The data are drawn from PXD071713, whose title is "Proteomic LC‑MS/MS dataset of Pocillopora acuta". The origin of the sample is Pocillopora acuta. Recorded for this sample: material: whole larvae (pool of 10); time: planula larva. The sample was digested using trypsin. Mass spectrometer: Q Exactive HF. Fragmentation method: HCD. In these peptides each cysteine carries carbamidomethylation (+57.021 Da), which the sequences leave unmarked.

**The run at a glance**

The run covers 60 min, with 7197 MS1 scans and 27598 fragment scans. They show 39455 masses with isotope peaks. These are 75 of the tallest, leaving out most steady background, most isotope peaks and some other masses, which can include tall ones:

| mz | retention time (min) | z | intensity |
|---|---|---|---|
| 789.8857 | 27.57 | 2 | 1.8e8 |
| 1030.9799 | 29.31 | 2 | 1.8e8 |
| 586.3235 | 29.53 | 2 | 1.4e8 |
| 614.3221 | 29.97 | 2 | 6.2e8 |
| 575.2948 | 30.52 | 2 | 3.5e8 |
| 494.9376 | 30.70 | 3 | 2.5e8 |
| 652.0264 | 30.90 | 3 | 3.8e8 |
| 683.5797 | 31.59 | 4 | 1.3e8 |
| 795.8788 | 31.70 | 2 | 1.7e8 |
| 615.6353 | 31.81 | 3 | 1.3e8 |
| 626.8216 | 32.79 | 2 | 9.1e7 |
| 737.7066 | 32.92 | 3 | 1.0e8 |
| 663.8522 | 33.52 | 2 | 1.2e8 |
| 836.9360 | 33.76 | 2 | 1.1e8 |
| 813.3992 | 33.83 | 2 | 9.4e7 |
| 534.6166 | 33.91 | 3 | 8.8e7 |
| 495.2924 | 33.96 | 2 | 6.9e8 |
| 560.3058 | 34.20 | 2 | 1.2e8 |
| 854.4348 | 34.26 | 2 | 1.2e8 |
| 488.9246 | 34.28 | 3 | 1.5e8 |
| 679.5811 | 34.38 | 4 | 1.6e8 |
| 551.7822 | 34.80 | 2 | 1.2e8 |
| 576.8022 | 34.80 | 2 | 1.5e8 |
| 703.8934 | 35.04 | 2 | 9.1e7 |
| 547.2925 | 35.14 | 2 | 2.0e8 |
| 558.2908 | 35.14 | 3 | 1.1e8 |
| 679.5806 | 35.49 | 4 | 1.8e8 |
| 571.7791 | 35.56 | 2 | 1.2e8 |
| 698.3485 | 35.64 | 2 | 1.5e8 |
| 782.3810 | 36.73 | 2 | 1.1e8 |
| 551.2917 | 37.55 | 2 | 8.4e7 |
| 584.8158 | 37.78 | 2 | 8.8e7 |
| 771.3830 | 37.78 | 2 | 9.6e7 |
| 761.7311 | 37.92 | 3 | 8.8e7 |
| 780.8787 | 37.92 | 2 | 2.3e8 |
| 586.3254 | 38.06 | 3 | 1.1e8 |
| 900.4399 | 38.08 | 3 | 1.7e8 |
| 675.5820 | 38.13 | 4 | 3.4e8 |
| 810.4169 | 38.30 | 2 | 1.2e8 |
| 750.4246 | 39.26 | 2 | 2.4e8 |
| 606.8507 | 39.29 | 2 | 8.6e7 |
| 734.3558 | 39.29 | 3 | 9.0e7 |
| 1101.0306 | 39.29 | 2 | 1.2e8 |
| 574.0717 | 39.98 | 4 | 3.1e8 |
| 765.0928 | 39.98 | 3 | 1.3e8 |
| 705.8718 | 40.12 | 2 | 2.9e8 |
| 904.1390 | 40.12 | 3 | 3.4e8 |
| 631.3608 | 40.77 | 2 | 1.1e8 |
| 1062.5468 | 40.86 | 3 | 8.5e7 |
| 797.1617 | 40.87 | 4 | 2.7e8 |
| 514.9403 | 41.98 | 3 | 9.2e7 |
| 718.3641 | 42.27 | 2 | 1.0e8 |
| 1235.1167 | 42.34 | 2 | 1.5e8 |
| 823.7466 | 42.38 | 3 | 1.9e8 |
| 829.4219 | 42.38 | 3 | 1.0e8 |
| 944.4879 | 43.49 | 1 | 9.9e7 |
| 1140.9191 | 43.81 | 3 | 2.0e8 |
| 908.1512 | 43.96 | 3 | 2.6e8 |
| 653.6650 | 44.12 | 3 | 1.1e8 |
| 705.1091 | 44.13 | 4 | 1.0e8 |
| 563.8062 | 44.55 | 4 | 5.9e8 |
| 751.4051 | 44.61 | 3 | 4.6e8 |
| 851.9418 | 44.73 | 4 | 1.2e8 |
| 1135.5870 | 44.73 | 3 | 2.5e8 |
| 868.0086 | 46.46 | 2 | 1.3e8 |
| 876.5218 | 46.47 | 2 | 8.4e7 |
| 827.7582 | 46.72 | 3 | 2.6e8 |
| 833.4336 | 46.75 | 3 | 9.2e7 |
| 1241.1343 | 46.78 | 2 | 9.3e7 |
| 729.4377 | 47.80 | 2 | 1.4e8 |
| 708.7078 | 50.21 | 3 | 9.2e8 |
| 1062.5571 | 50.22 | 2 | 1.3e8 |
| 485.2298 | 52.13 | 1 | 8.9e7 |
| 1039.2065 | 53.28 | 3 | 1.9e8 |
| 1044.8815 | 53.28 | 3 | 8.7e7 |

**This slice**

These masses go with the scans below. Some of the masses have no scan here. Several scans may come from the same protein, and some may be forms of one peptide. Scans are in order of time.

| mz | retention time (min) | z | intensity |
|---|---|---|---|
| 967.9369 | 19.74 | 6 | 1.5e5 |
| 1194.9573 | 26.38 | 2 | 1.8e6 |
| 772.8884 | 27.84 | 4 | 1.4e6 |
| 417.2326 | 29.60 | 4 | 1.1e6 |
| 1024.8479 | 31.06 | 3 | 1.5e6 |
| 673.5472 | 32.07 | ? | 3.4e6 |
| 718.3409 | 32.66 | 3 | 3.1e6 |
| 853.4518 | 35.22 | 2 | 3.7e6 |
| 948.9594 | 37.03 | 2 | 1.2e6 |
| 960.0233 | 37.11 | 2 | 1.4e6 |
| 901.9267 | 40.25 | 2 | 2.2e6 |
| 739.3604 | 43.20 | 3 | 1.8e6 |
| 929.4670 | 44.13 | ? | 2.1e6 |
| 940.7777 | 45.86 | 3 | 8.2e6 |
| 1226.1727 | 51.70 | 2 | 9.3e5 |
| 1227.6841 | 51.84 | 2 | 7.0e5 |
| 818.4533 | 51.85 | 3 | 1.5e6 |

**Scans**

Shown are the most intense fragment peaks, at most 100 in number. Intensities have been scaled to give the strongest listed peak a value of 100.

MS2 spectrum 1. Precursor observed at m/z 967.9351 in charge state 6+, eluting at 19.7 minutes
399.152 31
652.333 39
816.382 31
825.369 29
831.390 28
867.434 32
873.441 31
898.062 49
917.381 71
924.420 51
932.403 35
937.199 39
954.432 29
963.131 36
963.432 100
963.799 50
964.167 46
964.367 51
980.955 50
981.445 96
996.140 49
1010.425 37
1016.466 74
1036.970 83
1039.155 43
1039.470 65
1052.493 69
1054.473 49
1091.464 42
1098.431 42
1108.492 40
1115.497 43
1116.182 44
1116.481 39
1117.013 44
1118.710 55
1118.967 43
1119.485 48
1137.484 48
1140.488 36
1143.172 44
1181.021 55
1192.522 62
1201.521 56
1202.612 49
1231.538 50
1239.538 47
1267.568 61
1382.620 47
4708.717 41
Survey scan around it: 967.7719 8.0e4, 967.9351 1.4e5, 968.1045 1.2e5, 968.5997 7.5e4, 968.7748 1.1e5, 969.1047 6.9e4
Likeliest peptide: unidentified

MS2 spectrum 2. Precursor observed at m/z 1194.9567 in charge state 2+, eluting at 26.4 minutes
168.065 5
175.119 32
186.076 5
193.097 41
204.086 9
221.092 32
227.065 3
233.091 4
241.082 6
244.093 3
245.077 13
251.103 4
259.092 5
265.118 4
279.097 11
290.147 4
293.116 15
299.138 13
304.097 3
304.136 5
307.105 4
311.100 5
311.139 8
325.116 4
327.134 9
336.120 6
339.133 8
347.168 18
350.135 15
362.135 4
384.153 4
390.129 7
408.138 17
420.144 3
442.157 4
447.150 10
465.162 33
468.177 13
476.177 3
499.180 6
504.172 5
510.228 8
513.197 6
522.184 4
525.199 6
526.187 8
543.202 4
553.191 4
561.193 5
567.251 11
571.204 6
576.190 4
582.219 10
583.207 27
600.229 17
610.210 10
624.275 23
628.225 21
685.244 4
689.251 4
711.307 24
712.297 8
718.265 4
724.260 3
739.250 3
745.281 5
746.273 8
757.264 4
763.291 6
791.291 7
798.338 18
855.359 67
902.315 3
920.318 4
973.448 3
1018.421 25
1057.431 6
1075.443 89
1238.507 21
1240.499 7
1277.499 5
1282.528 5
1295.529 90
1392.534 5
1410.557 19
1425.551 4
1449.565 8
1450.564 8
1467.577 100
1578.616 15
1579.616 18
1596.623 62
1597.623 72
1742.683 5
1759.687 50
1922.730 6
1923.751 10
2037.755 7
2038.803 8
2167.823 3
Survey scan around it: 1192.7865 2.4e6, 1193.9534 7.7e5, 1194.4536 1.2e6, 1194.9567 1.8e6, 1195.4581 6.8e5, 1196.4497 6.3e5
Likeliest peptide: GYEDYYEGDGYGYGSSGGYGDR via the M+2 peak (confidence 0.99)
Source protein: RRM domain-containing protein (PMEA_00009247, A0AAU9WPL6, Pocillopora meandrina)
Peaks accounted for: y_1 at 175.119, y_2 at 290.147, y_3 at 347.168, y_4 at 510.228, y_5 at 567.251, y_6 at 624.275, y_7 at 711.307, y_8 at 798.338, y_9 at 855.359, y_10 at 1018.421, y_11 at 1075.443, y_12 at 1238.507, y_13 at 1295.529, y_14 at 1410.557, y_15 at 1467.577, y_16 at 1596.623, y_17 at 1759.687, y_18 at 1922.730, y_19 at 2037.755, b_2 at 221.092, b_3 at 350.135, b_4 at 465.162, b_5 at 628.225, b_6 at 791.291, y_11-H2O at 1057.431, y_14-H2O at 1392.534, y_15-H2O at 1449.565, y_15-NH3 at 1450.564, y_16-H2O at 1578.616, b_4-H2O at 447.150, b_5-H2O at 610.210, b_7-H2O at 902.315, a_2 at 193.097, a_5 at 600.229, a_6 at 763.291, internal ED-H2O at 227.065, internal ED at 245.077, internal DY-CO at 251.103, internal DY at 279.097, internal YY-CO at 299.138, internal YY at 327.134, internal DGY at 336.120, internal YGY at 384.153, internal YED-H2O at 390.129, internal YED at 408.138, internal YYEG at 513.197, internal YEDY at 571.204, y_16-H2O iso1 at 1579.616, y_16 iso1 at 1597.623

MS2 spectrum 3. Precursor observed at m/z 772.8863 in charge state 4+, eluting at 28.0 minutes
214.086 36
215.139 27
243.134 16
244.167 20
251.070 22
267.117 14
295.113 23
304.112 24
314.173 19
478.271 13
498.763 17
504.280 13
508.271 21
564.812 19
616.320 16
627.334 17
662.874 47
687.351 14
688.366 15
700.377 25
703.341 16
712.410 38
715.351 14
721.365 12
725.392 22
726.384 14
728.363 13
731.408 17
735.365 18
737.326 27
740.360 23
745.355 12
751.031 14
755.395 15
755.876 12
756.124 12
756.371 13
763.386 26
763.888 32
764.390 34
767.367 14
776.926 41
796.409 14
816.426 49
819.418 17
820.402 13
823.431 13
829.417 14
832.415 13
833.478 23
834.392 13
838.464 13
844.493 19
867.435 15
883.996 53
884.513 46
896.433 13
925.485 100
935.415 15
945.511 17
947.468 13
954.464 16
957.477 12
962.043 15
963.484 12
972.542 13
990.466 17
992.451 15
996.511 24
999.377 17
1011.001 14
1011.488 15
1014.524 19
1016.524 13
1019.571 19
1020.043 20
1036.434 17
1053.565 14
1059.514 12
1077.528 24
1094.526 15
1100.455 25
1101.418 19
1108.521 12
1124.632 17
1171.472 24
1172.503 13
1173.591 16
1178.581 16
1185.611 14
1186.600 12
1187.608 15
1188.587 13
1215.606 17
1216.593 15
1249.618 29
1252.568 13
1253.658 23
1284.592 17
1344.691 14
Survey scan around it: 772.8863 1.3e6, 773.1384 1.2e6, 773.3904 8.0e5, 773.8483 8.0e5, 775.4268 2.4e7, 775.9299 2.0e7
Likeliest peptide: AIEATN[Deamidated]NSTM[Oxidation]DGVTLEVSLAKPQPANKDR via the M+1 peak (confidence 0.40); alternatively AIEATNN[Deamidated]STM[Oxidation]DGVTLEVSLAKPQPANKDR via the M+1 peak (confidence 0.40); alternatively AIEATNNSTM[Oxidation]DGVTLEVSLAKPQPANKDR via the M+2 peak (confidence 0.05)
The extra dalton could be deamidation or an isotope peak.
Source protein: RRM domain-containing protein (PMEA_00009247, A0AAU9WPL6, Pocillopora meandrina)
Peaks accounted for, taking the likeliest candidate: y_6 at 700.377, y_8 at 925.485, y_9 at 1053.565, y_10 at 1124.632, y_12^2+ at 662.874, y_13^2+ at 712.410, y_14^2+ at 776.926, y_15^2+ at 833.478, y_16^2+ at 883.996, y_18^2+ at 962.043, b_3 at 314.173, y_22-NH3^2+ at 1178.581

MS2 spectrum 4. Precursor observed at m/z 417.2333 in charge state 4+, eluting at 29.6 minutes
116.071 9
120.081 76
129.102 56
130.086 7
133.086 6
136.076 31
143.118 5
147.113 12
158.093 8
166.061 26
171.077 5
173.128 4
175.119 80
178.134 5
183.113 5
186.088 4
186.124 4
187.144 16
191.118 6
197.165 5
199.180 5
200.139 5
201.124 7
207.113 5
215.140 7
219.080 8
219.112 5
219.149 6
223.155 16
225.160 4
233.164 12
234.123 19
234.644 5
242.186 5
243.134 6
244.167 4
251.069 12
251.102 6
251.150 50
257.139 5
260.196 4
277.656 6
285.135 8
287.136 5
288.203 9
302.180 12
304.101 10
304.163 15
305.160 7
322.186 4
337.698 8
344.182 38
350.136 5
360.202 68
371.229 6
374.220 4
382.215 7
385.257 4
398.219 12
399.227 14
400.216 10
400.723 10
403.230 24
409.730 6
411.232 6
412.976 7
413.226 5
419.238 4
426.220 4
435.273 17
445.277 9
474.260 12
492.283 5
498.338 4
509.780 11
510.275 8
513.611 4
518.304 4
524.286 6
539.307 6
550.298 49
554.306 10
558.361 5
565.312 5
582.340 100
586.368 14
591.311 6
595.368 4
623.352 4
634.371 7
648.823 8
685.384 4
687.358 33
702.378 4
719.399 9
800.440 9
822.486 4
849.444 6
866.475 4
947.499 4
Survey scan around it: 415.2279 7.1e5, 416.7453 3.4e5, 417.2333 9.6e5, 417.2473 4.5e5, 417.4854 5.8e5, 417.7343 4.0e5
Likeliest peptide: KLKDYAFIHFVER (confidence 0.99)
Source protein: RRM domain-containing protein (PMEA_00009247, A0AAU9WPL6, Pocillopora meandrina)
Peaks accounted for: y_1 at 175.119, y_2 at 304.163, y_3 at 403.230, y_4 at 550.298, y_5 at 687.358, y_5^2+ at 344.182, y_6 at 800.440, y_6^2+ at 400.723, y_7 at 947.499, y_7^2+ at 474.260, y_8^2+ at 509.780, y_9^2+ at 591.311, y_10^2+ at 648.823, b_2 at 242.186, b_6 at 719.399, b_6^2+ at 360.202, b_7 at 866.475, y_1-NH3 at 158.093, y_2-NH3 at 287.136, b_2-NH3 at 225.160, b_4-NH3^2+ at 234.644, b_6-NH3 at 702.378, b_7-NH3 at 849.444, b_10-H2O^2+ at 623.352, parent-NH3^4+ at 412.976, internal AF-CO at 191.118, internal AF at 219.112, internal IH-CO at 223.155, internal IH at 251.150, internal HF-CO at 257.139, internal HF at 285.135, internal DYA at 350.136, internal FIH at 398.219, F immonium at 120.081, Y immonium at 136.076, parent-NH3^4+ iso1 at 413.226

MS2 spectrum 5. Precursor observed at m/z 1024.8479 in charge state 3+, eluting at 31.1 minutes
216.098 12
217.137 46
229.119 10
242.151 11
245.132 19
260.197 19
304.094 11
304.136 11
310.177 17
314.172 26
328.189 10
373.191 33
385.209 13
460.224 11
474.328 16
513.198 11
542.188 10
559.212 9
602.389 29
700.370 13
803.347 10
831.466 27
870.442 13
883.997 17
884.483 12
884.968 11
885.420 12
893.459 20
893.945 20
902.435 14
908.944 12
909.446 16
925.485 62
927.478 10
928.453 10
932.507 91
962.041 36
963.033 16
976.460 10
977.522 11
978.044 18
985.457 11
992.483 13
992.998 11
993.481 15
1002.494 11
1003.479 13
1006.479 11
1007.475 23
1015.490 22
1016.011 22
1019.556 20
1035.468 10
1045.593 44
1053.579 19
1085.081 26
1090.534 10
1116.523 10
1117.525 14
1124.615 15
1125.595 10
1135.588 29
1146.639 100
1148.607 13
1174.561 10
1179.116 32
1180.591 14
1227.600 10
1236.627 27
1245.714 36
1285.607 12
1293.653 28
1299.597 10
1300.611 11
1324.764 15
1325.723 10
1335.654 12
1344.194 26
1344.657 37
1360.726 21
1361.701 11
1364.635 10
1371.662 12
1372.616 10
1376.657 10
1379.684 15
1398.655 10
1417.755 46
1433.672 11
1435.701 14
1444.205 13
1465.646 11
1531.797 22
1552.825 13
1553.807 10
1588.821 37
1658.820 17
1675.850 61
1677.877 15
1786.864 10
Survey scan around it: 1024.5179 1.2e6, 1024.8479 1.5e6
Likeliest peptide: AIEATNN[Deamidated]STMDGVTLEVSLAKPQPANKDR via the M+1 peak (confidence 0.85); alternatively AIEATN[Deamidated]NSTMDGVTLEVSLAKPQPANKDR via the M+1 peak (confidence 0.05)
Source protein: RRM domain-containing protein (PMEA_00009247, A0AAU9WPL6, Pocillopora meandrina)
Peaks accounted for, taking the likeliest candidate: y_6 at 700.370, y_8 at 925.485, y_9 at 1053.579, y_10 at 1124.615, y_14 at 1552.825, y_16^2+ at 883.997, y_18^2+ at 962.041, y_19^2+ at 1019.556, y_20^2+ at 1085.081, y_21^2+ at 1135.588, y_22^2+ at 1179.116, y_23^2+ at 1236.627, y_24^2+ at 1293.653, y_25^2+ at 1344.194, y_26^2+ at 1379.684, y_27^2+ at 1444.205, b_3 at 314.172, b_4 at 385.209, y_23-H2O^2+ at 1227.600, y_25-NH3^2+ at 1335.654, y_27-NH3^2+ at 1435.701

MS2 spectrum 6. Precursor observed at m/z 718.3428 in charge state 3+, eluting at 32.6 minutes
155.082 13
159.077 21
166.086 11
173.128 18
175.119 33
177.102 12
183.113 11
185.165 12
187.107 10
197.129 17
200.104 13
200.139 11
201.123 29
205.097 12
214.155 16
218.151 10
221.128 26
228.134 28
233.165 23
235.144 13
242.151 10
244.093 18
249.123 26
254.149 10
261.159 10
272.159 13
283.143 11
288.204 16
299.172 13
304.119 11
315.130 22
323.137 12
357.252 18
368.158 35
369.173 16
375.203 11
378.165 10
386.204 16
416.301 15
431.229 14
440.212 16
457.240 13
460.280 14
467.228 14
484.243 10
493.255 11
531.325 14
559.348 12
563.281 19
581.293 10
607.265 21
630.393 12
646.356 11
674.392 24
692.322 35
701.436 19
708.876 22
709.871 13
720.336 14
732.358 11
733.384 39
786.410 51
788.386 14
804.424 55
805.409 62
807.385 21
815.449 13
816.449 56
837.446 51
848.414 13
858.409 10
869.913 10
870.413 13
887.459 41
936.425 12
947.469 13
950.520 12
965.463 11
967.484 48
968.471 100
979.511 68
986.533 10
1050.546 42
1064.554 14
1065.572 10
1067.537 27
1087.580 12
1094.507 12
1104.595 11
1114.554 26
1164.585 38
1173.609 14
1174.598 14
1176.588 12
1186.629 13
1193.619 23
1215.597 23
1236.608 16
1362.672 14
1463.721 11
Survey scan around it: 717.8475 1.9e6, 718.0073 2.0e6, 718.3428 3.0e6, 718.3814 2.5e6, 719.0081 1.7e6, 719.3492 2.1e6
Likeliest peptide: AGADVM[Oxidation]QTFTFYASDDKLR via the M+1 peak (confidence 0.99)
Source protein: Hcy-binding domain-containing protein (pdam_00015007, A0A3M6T5T1, Pocillopora damicornis)
Peaks accounted for: y_1 at 175.119, y_2 at 288.204, y_3 at 416.301, y_4 at 531.325, y_5 at 646.356, y_6 at 733.384, y_7 at 804.424, y_8 at 967.484, y_8^2+ at 484.243, y_9 at 1114.554, y_10 at 1215.597, y_11 at 1362.672, y_12 at 1463.721, y_12^2+ at 732.358, y_14^2+ at 869.913, b_3 at 200.104, b_4 at 315.130, y_3-NH3^2+ at 200.139, y_7-H2O at 786.410, internal GAD at 244.093, y_14^2+ iso1 at 870.413

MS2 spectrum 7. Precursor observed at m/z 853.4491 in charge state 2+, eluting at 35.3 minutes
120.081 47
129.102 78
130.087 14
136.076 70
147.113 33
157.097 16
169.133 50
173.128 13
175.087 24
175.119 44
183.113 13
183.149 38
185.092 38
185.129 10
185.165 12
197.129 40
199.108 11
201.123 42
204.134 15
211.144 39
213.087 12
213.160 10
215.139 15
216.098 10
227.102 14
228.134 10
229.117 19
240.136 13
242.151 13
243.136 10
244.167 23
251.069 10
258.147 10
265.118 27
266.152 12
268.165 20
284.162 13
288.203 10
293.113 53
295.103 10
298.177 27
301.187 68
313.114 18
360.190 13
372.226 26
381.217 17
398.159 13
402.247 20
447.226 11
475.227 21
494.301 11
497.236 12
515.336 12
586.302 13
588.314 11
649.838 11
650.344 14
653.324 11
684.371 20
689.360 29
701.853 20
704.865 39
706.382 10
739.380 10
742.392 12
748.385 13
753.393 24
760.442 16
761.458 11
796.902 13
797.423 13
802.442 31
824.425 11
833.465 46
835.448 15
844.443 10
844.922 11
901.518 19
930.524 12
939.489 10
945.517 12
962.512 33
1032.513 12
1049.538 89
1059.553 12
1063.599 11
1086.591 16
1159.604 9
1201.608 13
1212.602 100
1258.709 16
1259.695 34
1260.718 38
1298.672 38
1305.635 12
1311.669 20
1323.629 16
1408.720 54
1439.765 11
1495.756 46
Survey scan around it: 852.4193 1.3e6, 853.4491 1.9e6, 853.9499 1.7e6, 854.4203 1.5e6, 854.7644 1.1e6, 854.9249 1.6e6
Likeliest peptide: no confident match

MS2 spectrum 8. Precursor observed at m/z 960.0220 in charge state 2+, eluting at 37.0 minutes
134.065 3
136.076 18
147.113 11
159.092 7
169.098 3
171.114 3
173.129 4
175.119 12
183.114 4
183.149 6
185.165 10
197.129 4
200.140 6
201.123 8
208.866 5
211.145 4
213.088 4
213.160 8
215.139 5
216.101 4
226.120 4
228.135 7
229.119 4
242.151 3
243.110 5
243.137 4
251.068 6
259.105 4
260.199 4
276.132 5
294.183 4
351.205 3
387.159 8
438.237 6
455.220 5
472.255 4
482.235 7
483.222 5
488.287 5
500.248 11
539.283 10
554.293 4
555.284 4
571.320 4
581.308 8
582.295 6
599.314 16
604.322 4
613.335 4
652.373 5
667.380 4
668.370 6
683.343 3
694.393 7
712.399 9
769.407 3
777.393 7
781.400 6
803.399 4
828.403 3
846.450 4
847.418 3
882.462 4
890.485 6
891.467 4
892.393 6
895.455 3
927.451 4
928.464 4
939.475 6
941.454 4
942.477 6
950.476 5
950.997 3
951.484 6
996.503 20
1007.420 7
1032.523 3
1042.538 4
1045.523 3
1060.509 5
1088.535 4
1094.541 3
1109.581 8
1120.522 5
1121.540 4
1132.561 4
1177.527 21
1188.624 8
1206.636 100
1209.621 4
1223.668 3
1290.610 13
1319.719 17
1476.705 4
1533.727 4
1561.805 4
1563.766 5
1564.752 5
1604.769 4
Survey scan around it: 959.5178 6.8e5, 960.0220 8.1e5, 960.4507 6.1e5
Likeliest peptide: VLSGGGQLPLGGTEITSGFK via the M+1 peak (confidence 0.99)
Source protein: Malate dehydrogenase (PMEA_00006901, A0AAU9WII0, Pocillopora meandrina)
Peaks accounted for: y_1 at 147.113, y_2 at 294.183, y_3 at 351.205, y_4 at 438.237, y_5 at 539.283, y_6 at 652.373, y_7 at 781.400, y_8 at 882.462, y_9 at 939.475, y_10 at 996.503, y_11 at 1109.581, y_12 at 1206.636, y_13 at 1319.719, y_16 at 1561.805, b_2 at 213.160, b_7 at 599.314, b_8 at 712.399, y_12-H2O at 1188.624, b_7-H2O at 581.308, b_7-NH3 at 582.295, b_8-H2O at 694.393, a_2 at 185.165, a_7 at 571.320, parent-NH3^2+ at 950.997, internal LG at 171.114, internal LS-CO at 173.129, internal LS-H2O at 183.114, internal LP-CO at 183.149, internal IT-H2O at 197.129, internal LS at 201.123, internal LP at 211.145, internal IT at 215.139, internal LGG at 228.135, internal QL at 242.151, internal GGQ at 243.110, internal EI at 243.137, internal SGGG at 259.105

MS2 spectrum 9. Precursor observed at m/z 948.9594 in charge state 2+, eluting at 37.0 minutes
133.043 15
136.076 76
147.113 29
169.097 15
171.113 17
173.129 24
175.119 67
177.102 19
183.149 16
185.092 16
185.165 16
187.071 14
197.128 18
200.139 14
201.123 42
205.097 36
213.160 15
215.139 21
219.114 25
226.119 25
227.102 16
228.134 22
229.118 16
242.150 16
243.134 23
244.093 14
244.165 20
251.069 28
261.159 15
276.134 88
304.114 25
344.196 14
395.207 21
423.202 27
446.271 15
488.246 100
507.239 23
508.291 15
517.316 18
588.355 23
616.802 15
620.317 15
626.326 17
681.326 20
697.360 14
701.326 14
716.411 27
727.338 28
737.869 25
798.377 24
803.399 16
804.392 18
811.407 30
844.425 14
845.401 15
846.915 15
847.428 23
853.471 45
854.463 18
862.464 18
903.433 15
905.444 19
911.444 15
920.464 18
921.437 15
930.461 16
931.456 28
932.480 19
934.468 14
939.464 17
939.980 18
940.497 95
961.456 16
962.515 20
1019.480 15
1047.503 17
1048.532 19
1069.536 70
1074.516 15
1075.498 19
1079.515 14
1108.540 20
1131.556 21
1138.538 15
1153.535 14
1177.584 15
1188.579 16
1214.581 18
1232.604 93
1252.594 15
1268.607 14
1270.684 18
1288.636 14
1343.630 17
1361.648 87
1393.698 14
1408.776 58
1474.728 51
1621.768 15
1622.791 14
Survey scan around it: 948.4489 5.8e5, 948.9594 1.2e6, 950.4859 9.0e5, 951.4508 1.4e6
Likeliest peptide: GFAFLEYESHQAASLAR (confidence 0.90)
Source protein: RRM domain-containing protein (PMEA_00009247, A0AAU9WPL6, Pocillopora meandrina)
Peaks accounted for: y_1 at 175.119, y_4 at 446.271, y_5 at 517.316, y_6 at 588.355, y_7 at 716.411, y_8 at 853.471, y_9 at 940.497, y_10 at 1069.536, y_11 at 1232.604, y_11^2+ at 616.802, y_12 at 1361.648, y_12^2+ at 681.326, y_13 at 1474.728, y_13^2+ at 737.869, y_14 at 1621.768, y_14^2+ at 811.407, y_15^2+ at 846.915, y_16^2+ at 920.464, b_2 at 205.097, b_3 at 276.134, b_4 at 423.202, y_11-H2O at 1214.581, y_12-H2O at 1343.630, y_16-H2O^2+ at 911.444, a_2 at 177.102, a_4 at 395.207, internal SL-CO at 173.129, internal SL at 201.123, internal LE-CO at 215.139, internal FA at 219.114, internal LE at 243.134, internal FL at 261.159, Y immonium at 136.076

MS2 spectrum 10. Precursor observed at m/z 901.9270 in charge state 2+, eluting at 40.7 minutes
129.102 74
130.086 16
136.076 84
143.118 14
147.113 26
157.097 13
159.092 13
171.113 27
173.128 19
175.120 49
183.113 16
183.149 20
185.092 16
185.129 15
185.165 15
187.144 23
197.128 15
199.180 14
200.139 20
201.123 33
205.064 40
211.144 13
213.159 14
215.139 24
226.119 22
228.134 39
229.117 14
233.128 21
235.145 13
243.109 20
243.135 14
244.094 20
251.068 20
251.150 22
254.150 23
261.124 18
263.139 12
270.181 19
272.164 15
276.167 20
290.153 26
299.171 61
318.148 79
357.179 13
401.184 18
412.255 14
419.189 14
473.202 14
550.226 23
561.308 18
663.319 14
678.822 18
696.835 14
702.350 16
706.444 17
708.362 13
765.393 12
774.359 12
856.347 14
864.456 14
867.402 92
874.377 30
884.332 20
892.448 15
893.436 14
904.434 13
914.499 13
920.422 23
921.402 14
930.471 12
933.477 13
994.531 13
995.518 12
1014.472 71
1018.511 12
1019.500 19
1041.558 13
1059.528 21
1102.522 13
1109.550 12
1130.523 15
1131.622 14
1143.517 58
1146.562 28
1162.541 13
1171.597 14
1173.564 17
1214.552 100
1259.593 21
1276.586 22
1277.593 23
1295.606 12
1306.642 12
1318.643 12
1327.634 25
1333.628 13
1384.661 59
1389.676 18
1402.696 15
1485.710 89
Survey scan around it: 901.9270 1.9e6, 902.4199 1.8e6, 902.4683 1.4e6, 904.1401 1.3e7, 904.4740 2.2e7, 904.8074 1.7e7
Likeliest peptide: M[Oxidation]GITGLAEFPYAMETR (confidence 0.99)
Source protein: Hcy-binding domain-containing protein (pdam_00015007, A0A3M6T5T1, Pocillopora damicornis)
Peaks accounted for: y_1 at 175.120, y_2 at 276.167, y_7 at 867.402, y_8 at 1014.472, y_9 at 1143.517, y_10 at 1214.552, y_11 at 1327.634, y_12 at 1384.661, y_13 at 1485.710, b_2 at 205.064, b_3 at 318.148, b_3-CH4SO at 254.150, b_4-H2O at 401.184, a_3 at 290.153, Y immonium at 136.076

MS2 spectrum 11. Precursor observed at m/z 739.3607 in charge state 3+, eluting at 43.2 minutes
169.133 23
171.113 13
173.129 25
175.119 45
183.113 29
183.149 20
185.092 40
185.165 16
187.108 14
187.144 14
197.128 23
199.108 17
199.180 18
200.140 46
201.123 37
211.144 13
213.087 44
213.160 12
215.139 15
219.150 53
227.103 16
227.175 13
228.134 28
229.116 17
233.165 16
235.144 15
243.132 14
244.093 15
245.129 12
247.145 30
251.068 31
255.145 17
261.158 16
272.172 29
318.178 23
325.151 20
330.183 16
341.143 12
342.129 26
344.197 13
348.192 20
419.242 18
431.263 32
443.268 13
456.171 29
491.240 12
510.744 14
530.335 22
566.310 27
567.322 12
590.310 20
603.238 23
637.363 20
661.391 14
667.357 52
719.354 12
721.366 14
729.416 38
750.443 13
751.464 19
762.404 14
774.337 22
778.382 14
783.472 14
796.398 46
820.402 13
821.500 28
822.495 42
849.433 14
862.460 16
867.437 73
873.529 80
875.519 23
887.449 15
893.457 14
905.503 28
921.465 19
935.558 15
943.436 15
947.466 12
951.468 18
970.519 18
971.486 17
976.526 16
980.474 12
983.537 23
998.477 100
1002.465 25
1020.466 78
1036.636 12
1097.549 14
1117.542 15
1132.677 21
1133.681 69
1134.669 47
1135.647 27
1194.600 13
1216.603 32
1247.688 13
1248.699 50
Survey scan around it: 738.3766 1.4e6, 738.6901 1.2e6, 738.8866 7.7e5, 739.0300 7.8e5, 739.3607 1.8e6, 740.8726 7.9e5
Likeliest peptide: FVVSHSTFDPVMAETFFPR via the M+2 peak (confidence 0.99)
Source protein: DZF domain-containing protein (pdam_00001164, A0A3M6V236, Pocillopora damicornis)
Peaks accounted for: y_1 at 175.119, y_2 at 272.172, y_3 at 419.242, y_4 at 566.310, y_5 at 667.357, y_6 at 796.398, y_7 at 867.437, y_8 at 998.477, y_9 at 1097.549, y_10 at 1194.600, b_2 at 247.145, b_9^2+ at 510.744, b_10 at 1117.542, b_11 at 1216.603, y_2-NH3 at 255.145, y_6-H2O at 778.382, y_7-H2O at 849.433, y_8-H2O at 980.474, b_8-H2O at 887.449, b_9-H2O at 1002.465, a_2 at 219.150

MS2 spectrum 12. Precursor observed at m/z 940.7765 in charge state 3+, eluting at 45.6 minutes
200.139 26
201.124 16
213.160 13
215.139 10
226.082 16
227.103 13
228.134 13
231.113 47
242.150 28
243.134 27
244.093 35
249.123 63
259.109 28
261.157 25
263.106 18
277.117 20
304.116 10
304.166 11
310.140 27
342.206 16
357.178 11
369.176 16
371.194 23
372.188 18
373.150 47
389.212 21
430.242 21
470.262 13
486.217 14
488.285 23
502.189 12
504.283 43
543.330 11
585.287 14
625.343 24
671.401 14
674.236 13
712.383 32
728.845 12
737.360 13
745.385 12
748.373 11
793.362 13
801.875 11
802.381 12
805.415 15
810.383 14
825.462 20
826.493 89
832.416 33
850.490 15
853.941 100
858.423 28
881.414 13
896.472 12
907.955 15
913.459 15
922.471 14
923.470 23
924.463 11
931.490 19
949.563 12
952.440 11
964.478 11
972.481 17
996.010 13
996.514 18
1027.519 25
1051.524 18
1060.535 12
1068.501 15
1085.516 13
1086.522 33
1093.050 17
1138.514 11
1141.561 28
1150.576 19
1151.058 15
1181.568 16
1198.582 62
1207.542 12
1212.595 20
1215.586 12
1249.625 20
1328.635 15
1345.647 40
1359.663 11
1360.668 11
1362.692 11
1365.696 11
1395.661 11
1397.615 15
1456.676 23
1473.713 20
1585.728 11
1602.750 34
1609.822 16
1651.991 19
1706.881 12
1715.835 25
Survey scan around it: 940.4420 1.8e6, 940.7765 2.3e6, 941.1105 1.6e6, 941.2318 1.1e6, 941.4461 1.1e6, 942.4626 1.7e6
Likeliest peptide: EFNEDGALEVLEQFGNSDLSHVQNK via the M+1 peak (confidence 0.99)
Source protein: RRM domain-containing protein (PMEA_00009247, A0AAU9WPL6, Pocillopora meandrina)
Peaks accounted for: y_2 at 261.157, y_3 at 389.212, y_4 at 488.285, y_5 at 625.343, y_6 at 712.383, y_7 at 825.462, y_9 at 1027.519, y_10 at 1141.561, y_11 at 1198.582, y_12 at 1345.647, y_13 at 1473.713, y_13^2+ at 737.360, y_14 at 1602.750, y_14^2+ at 801.875, y_15 at 1715.835, y_15^2+ at 858.423, y_16^2+ at 907.955, y_17^2+ at 972.481, y_20^2+ at 1093.050, y_21^2+ at 1150.576, b_2 at 277.117, y_3-NH3 at 372.188, y_8-H2O at 922.471, y_8-NH3 at 923.470, y_11-NH3 at 1181.568, y_12-NH3 at 1328.635, y_13-NH3^2+ at 728.845, y_14-NH3 at 1585.728, y_14-NH3^2+ at 793.362, b_2-H2O at 259.109, b_3-H2O at 373.150, b_4-H2O at 502.189, b_6-H2O at 674.236, b_13-H2O at 1456.676, b_22-NH3^2+ at 1207.542, a_2 at 249.123, internal VQ-CO at 200.139, internal LS at 201.124, internal VL at 213.160, internal LE-CO at 215.139, internal NE-H2O at 226.082, internal VQ at 228.134, internal GAL at 242.150, internal LE at 243.134, internal NE at 244.093, internal LEV at 342.206, internal DGAL at 357.178, internal LEQ at 371.194, internal VLEQ at 470.262, y_14^2+ iso1 at 802.381

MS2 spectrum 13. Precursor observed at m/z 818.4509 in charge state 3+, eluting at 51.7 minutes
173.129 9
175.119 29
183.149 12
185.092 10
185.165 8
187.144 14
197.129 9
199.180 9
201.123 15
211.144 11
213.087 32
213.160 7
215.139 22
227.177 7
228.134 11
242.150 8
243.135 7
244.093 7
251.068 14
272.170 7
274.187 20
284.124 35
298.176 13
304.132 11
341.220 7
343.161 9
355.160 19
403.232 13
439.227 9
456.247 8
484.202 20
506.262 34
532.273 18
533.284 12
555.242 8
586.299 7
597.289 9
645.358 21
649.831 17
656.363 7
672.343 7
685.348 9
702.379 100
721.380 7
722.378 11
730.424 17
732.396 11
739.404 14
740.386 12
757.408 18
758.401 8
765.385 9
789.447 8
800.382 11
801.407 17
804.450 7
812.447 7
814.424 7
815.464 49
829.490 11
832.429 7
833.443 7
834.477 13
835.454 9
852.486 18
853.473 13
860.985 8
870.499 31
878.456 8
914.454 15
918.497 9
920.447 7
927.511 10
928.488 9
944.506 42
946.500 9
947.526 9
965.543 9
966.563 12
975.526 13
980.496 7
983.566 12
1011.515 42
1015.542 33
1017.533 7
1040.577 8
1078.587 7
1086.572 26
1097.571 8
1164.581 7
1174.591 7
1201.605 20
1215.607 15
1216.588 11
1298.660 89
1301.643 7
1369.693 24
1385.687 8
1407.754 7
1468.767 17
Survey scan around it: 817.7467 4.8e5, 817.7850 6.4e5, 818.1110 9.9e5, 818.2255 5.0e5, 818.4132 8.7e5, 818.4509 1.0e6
Likeliest peptide: ITTVLDNLIVAPDAAELGLEEVR via the M+2 peak (confidence 0.99)
Source protein: DZF domain-containing protein (pdam_00001164, A0A3M6V236, Pocillopora damicornis)
Peaks accounted for: y_1 at 175.119, y_2 at 274.187, y_3 at 403.232, y_4 at 532.273, y_5 at 645.358, y_6 at 702.379, y_7 at 815.464, y_8 at 944.506, y_9 at 1015.542, y_10 at 1086.572, y_11 at 1201.605, y_12 at 1298.660, y_12^2+ at 649.831, y_13 at 1369.693, y_13^2+ at 685.348, y_14 at 1468.767, b_2 at 215.139, b_7 at 757.408, b_8 at 870.499, b_2-H2O at 197.129, b_3-H2O at 298.176, b_7-H2O at 739.404, b_7-NH3 at 740.386, b_8-H2O at 852.486, b_8-NH3 at 853.473, a_2 at 187.144, internal TV-CO at 173.129, internal PD-CO at 185.092, internal VL-CO at 185.165, internal LI-CO at 199.180, internal TV at 201.123, internal PD at 213.087, internal VL at 213.160, internal LI at 227.177, internal NL at 228.134, internal EL at 243.135, internal APD at 284.124, internal NLI at 341.220, internal LDN at 343.161, internal APDA at 355.160, internal LDNL at 456.247, internal PDAAE at 484.202, internal PDAAEL at 597.289

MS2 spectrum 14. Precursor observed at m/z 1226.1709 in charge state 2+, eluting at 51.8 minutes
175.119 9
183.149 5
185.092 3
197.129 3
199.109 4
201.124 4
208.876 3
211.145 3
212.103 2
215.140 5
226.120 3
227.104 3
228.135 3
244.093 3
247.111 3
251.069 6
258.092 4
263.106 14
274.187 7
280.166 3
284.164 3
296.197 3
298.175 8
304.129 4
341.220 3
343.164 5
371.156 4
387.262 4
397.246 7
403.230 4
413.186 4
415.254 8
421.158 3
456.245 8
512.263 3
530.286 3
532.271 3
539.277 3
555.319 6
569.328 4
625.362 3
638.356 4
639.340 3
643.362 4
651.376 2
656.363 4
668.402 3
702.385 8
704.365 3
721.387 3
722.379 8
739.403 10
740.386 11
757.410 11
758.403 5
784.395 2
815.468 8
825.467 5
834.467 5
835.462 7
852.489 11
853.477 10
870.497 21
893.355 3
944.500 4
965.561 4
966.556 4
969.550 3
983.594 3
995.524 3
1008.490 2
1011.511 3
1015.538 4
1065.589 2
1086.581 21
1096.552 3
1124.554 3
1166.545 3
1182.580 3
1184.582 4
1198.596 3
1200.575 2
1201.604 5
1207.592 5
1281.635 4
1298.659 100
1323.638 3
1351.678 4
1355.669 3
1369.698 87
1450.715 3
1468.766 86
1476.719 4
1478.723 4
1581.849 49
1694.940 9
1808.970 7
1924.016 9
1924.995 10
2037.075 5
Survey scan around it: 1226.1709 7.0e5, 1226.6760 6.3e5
Likeliest peptide: ITTVLDNLIVAPDAAELGLEEVR (confidence 0.99)
Source protein: DZF domain-containing protein (pdam_00001164, A0A3M6V236, Pocillopora damicornis)
Peaks accounted for: y_1 at 175.119, y_2 at 274.187, y_3 at 403.230, y_4 at 532.271, y_6 at 702.385, y_7 at 815.468, y_8 at 944.500, y_9 at 1015.538, y_10 at 1086.581, y_11 at 1201.604, y_12 at 1298.659, y_13 at 1369.698, y_14 at 1468.766, y_15 at 1581.849, y_16 at 1694.940, y_17 at 1808.970, y_18 at 1924.016, y_19 at 2037.075, b_2 at 215.140, b_4 at 415.254, b_6 at 643.362, b_7 at 757.410, b_8 at 870.497, b_9 at 983.594, y_11-NH3 at 1184.582, y_12-NH3 at 1281.635, y_13-H2O at 1351.678, b_2-H2O at 197.129, b_3-H2O at 298.175, b_4-H2O at 397.246, b_6-H2O at 625.362, b_7-H2O at 739.403, b_7-NH3 at 740.386, b_8-H2O at 852.489, b_8-NH3 at 853.477, b_9-H2O at 965.561, b_9-NH3 at 966.556, a_4 at 387.262, internal TV at 201.124, internal NL at 228.135, internal NLI at 341.220, internal LDN at 343.164, internal LDNL at 456.245

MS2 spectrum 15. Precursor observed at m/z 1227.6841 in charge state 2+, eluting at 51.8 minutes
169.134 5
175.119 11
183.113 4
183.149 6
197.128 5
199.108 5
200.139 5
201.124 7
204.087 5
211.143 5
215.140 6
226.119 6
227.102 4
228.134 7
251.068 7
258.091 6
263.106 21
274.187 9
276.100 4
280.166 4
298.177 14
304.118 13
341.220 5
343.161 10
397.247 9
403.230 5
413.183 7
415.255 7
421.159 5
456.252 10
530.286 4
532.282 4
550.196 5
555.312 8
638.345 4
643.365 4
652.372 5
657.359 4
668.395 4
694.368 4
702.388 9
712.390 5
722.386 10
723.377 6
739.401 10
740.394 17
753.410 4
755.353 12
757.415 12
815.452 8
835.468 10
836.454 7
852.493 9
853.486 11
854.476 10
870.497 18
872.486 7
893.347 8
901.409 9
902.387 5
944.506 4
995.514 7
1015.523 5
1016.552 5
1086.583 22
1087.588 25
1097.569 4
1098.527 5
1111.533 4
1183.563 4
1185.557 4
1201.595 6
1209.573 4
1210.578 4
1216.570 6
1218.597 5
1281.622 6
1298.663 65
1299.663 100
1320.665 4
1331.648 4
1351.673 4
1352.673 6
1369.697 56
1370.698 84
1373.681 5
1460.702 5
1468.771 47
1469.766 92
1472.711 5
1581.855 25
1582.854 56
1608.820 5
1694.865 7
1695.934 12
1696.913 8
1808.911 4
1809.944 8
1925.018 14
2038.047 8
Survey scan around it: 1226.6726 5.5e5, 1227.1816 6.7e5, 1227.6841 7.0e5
Likeliest peptide: ITTVLDNLIVAPDAAELGLEEVR via the M+3 peak (confidence 0.99)
Source protein: DZF domain-containing protein (pdam_00001164, A0A3M6V236, Pocillopora damicornis)
Peaks accounted for: y_1 at 175.119, y_2 at 274.187, y_3 at 403.230, y_4 at 532.282, y_6 at 702.388, y_7 at 815.452, y_8 at 944.506, y_10 at 1086.583, y_11 at 1201.595, y_12 at 1298.663, y_13 at 1369.697, y_14 at 1468.771, y_15 at 1581.855, b_2 at 215.140, b_4 at 415.255, b_6 at 643.365, b_7 at 757.415, b_8 at 870.497, y_12-NH3 at 1281.622, y_13-H2O at 1351.673, y_13-NH3 at 1352.673, b_2-H2O at 197.128, b_3-H2O at 298.177, b_4-H2O at 397.247, b_7-H2O at 739.401, b_7-NH3 at 740.394, b_8-H2O at 852.493, internal NLI at 341.220, internal LDN at 343.161, y_10 iso1 at 1087.588, y_12 iso1 at 1299.663, y_13 iso1 at 1370.698, y_14 iso1 at 1469.766, y_15 iso1 at 1582.854

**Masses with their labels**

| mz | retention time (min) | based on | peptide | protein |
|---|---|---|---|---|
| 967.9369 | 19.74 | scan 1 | no label | - |
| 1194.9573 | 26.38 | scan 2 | GYEDYYEGDGYGYGSSGGYGDR via the M+2 peak | RRM domain-containing protein (A0AAU9WPL6) |
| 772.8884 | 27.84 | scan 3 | AIEATN[Deamidated]NSTM[Oxidation]DGVTLEVSLAKPQPANKDR via the M+1 peak (uncertain) | RRM domain-containing protein (A0AAU9WPL6) |
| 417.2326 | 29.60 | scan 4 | KLKDYAFIHFVER | RRM domain-containing protein (A0AAU9WPL6) |
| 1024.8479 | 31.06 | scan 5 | AIEATNN[Deamidated]STMDGVTLEVSLAKPQPANKDR via the M+1 peak | RRM domain-containing protein (A0AAU9WPL6) |
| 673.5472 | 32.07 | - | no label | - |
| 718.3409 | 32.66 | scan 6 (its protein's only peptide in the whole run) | AGADVM[Oxidation]QTFTFYASDDKLR via the M+1 peak | Hcy-binding domain-containing protein (A0A3M6T5T1) (rests on one peptide) |
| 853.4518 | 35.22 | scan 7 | no label | - |
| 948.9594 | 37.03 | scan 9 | GFAFLEYESHQAASLAR | RRM domain-containing protein (A0AAU9WPL6) |
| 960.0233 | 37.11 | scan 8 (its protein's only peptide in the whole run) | VLSGGGQLPLGGTEITSGFK via the M+1 peak | Malate dehydrogenase (A0AAU9WII0) (rests on one peptide) |
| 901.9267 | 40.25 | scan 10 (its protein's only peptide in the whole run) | M[Oxidation]GITGLAEFPYAMETR | Hcy-binding domain-containing protein (A0A3M6T5T1) (rests on one peptide) |
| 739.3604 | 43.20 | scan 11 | FVVSHSTFDPVMAETFFPR via the M+2 peak | DZF domain-containing protein (A0A3M6V236) |
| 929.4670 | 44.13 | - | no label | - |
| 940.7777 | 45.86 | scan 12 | EFNEDGALEVLEQFGNSDLSHVQNK via the M+1 peak | RRM domain-containing protein (A0AAU9WPL6) |
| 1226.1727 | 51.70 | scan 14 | ITTVLDNLIVAPDAAELGLEEVR | DZF domain-containing protein (A0A3M6V236) |
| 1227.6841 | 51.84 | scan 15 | ITTVLDNLIVAPDAAELGLEEVR via the M+3 peak | DZF domain-containing protein (A0A3M6V236) |
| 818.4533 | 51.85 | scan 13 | ITTVLDNLIVAPDAAELGLEEVR via the M+2 peak | DZF domain-containing protein (A0A3M6V236) |

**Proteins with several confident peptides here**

- Scans 2, 3, 4, 5, 9 and 12: 5 peptides of RRM domain-containing protein (PMEA_00009247, A0AAU9WPL6, Pocillopora meandrina). These scans cover residues 770-794, 997-1013, 1080-1092, 1098-1126 and 1183-1204 of its 1360 residues.
- Scans 6 and 10: 2 peptides of Hcy-binding domain-containing protein (pdam_00015007, A0A3M6T5T1, Pocillopora damicornis). These scans cover residues 37-55 and 231-246 of its 378 residues.
- Scans 11, 13, 14 and 15: 2 peptides of DZF domain-containing protein (pdam_00001164, A0A3M6V236, Pocillopora damicornis). These scans cover residues 28-46 and 84-106 of its 408 residues.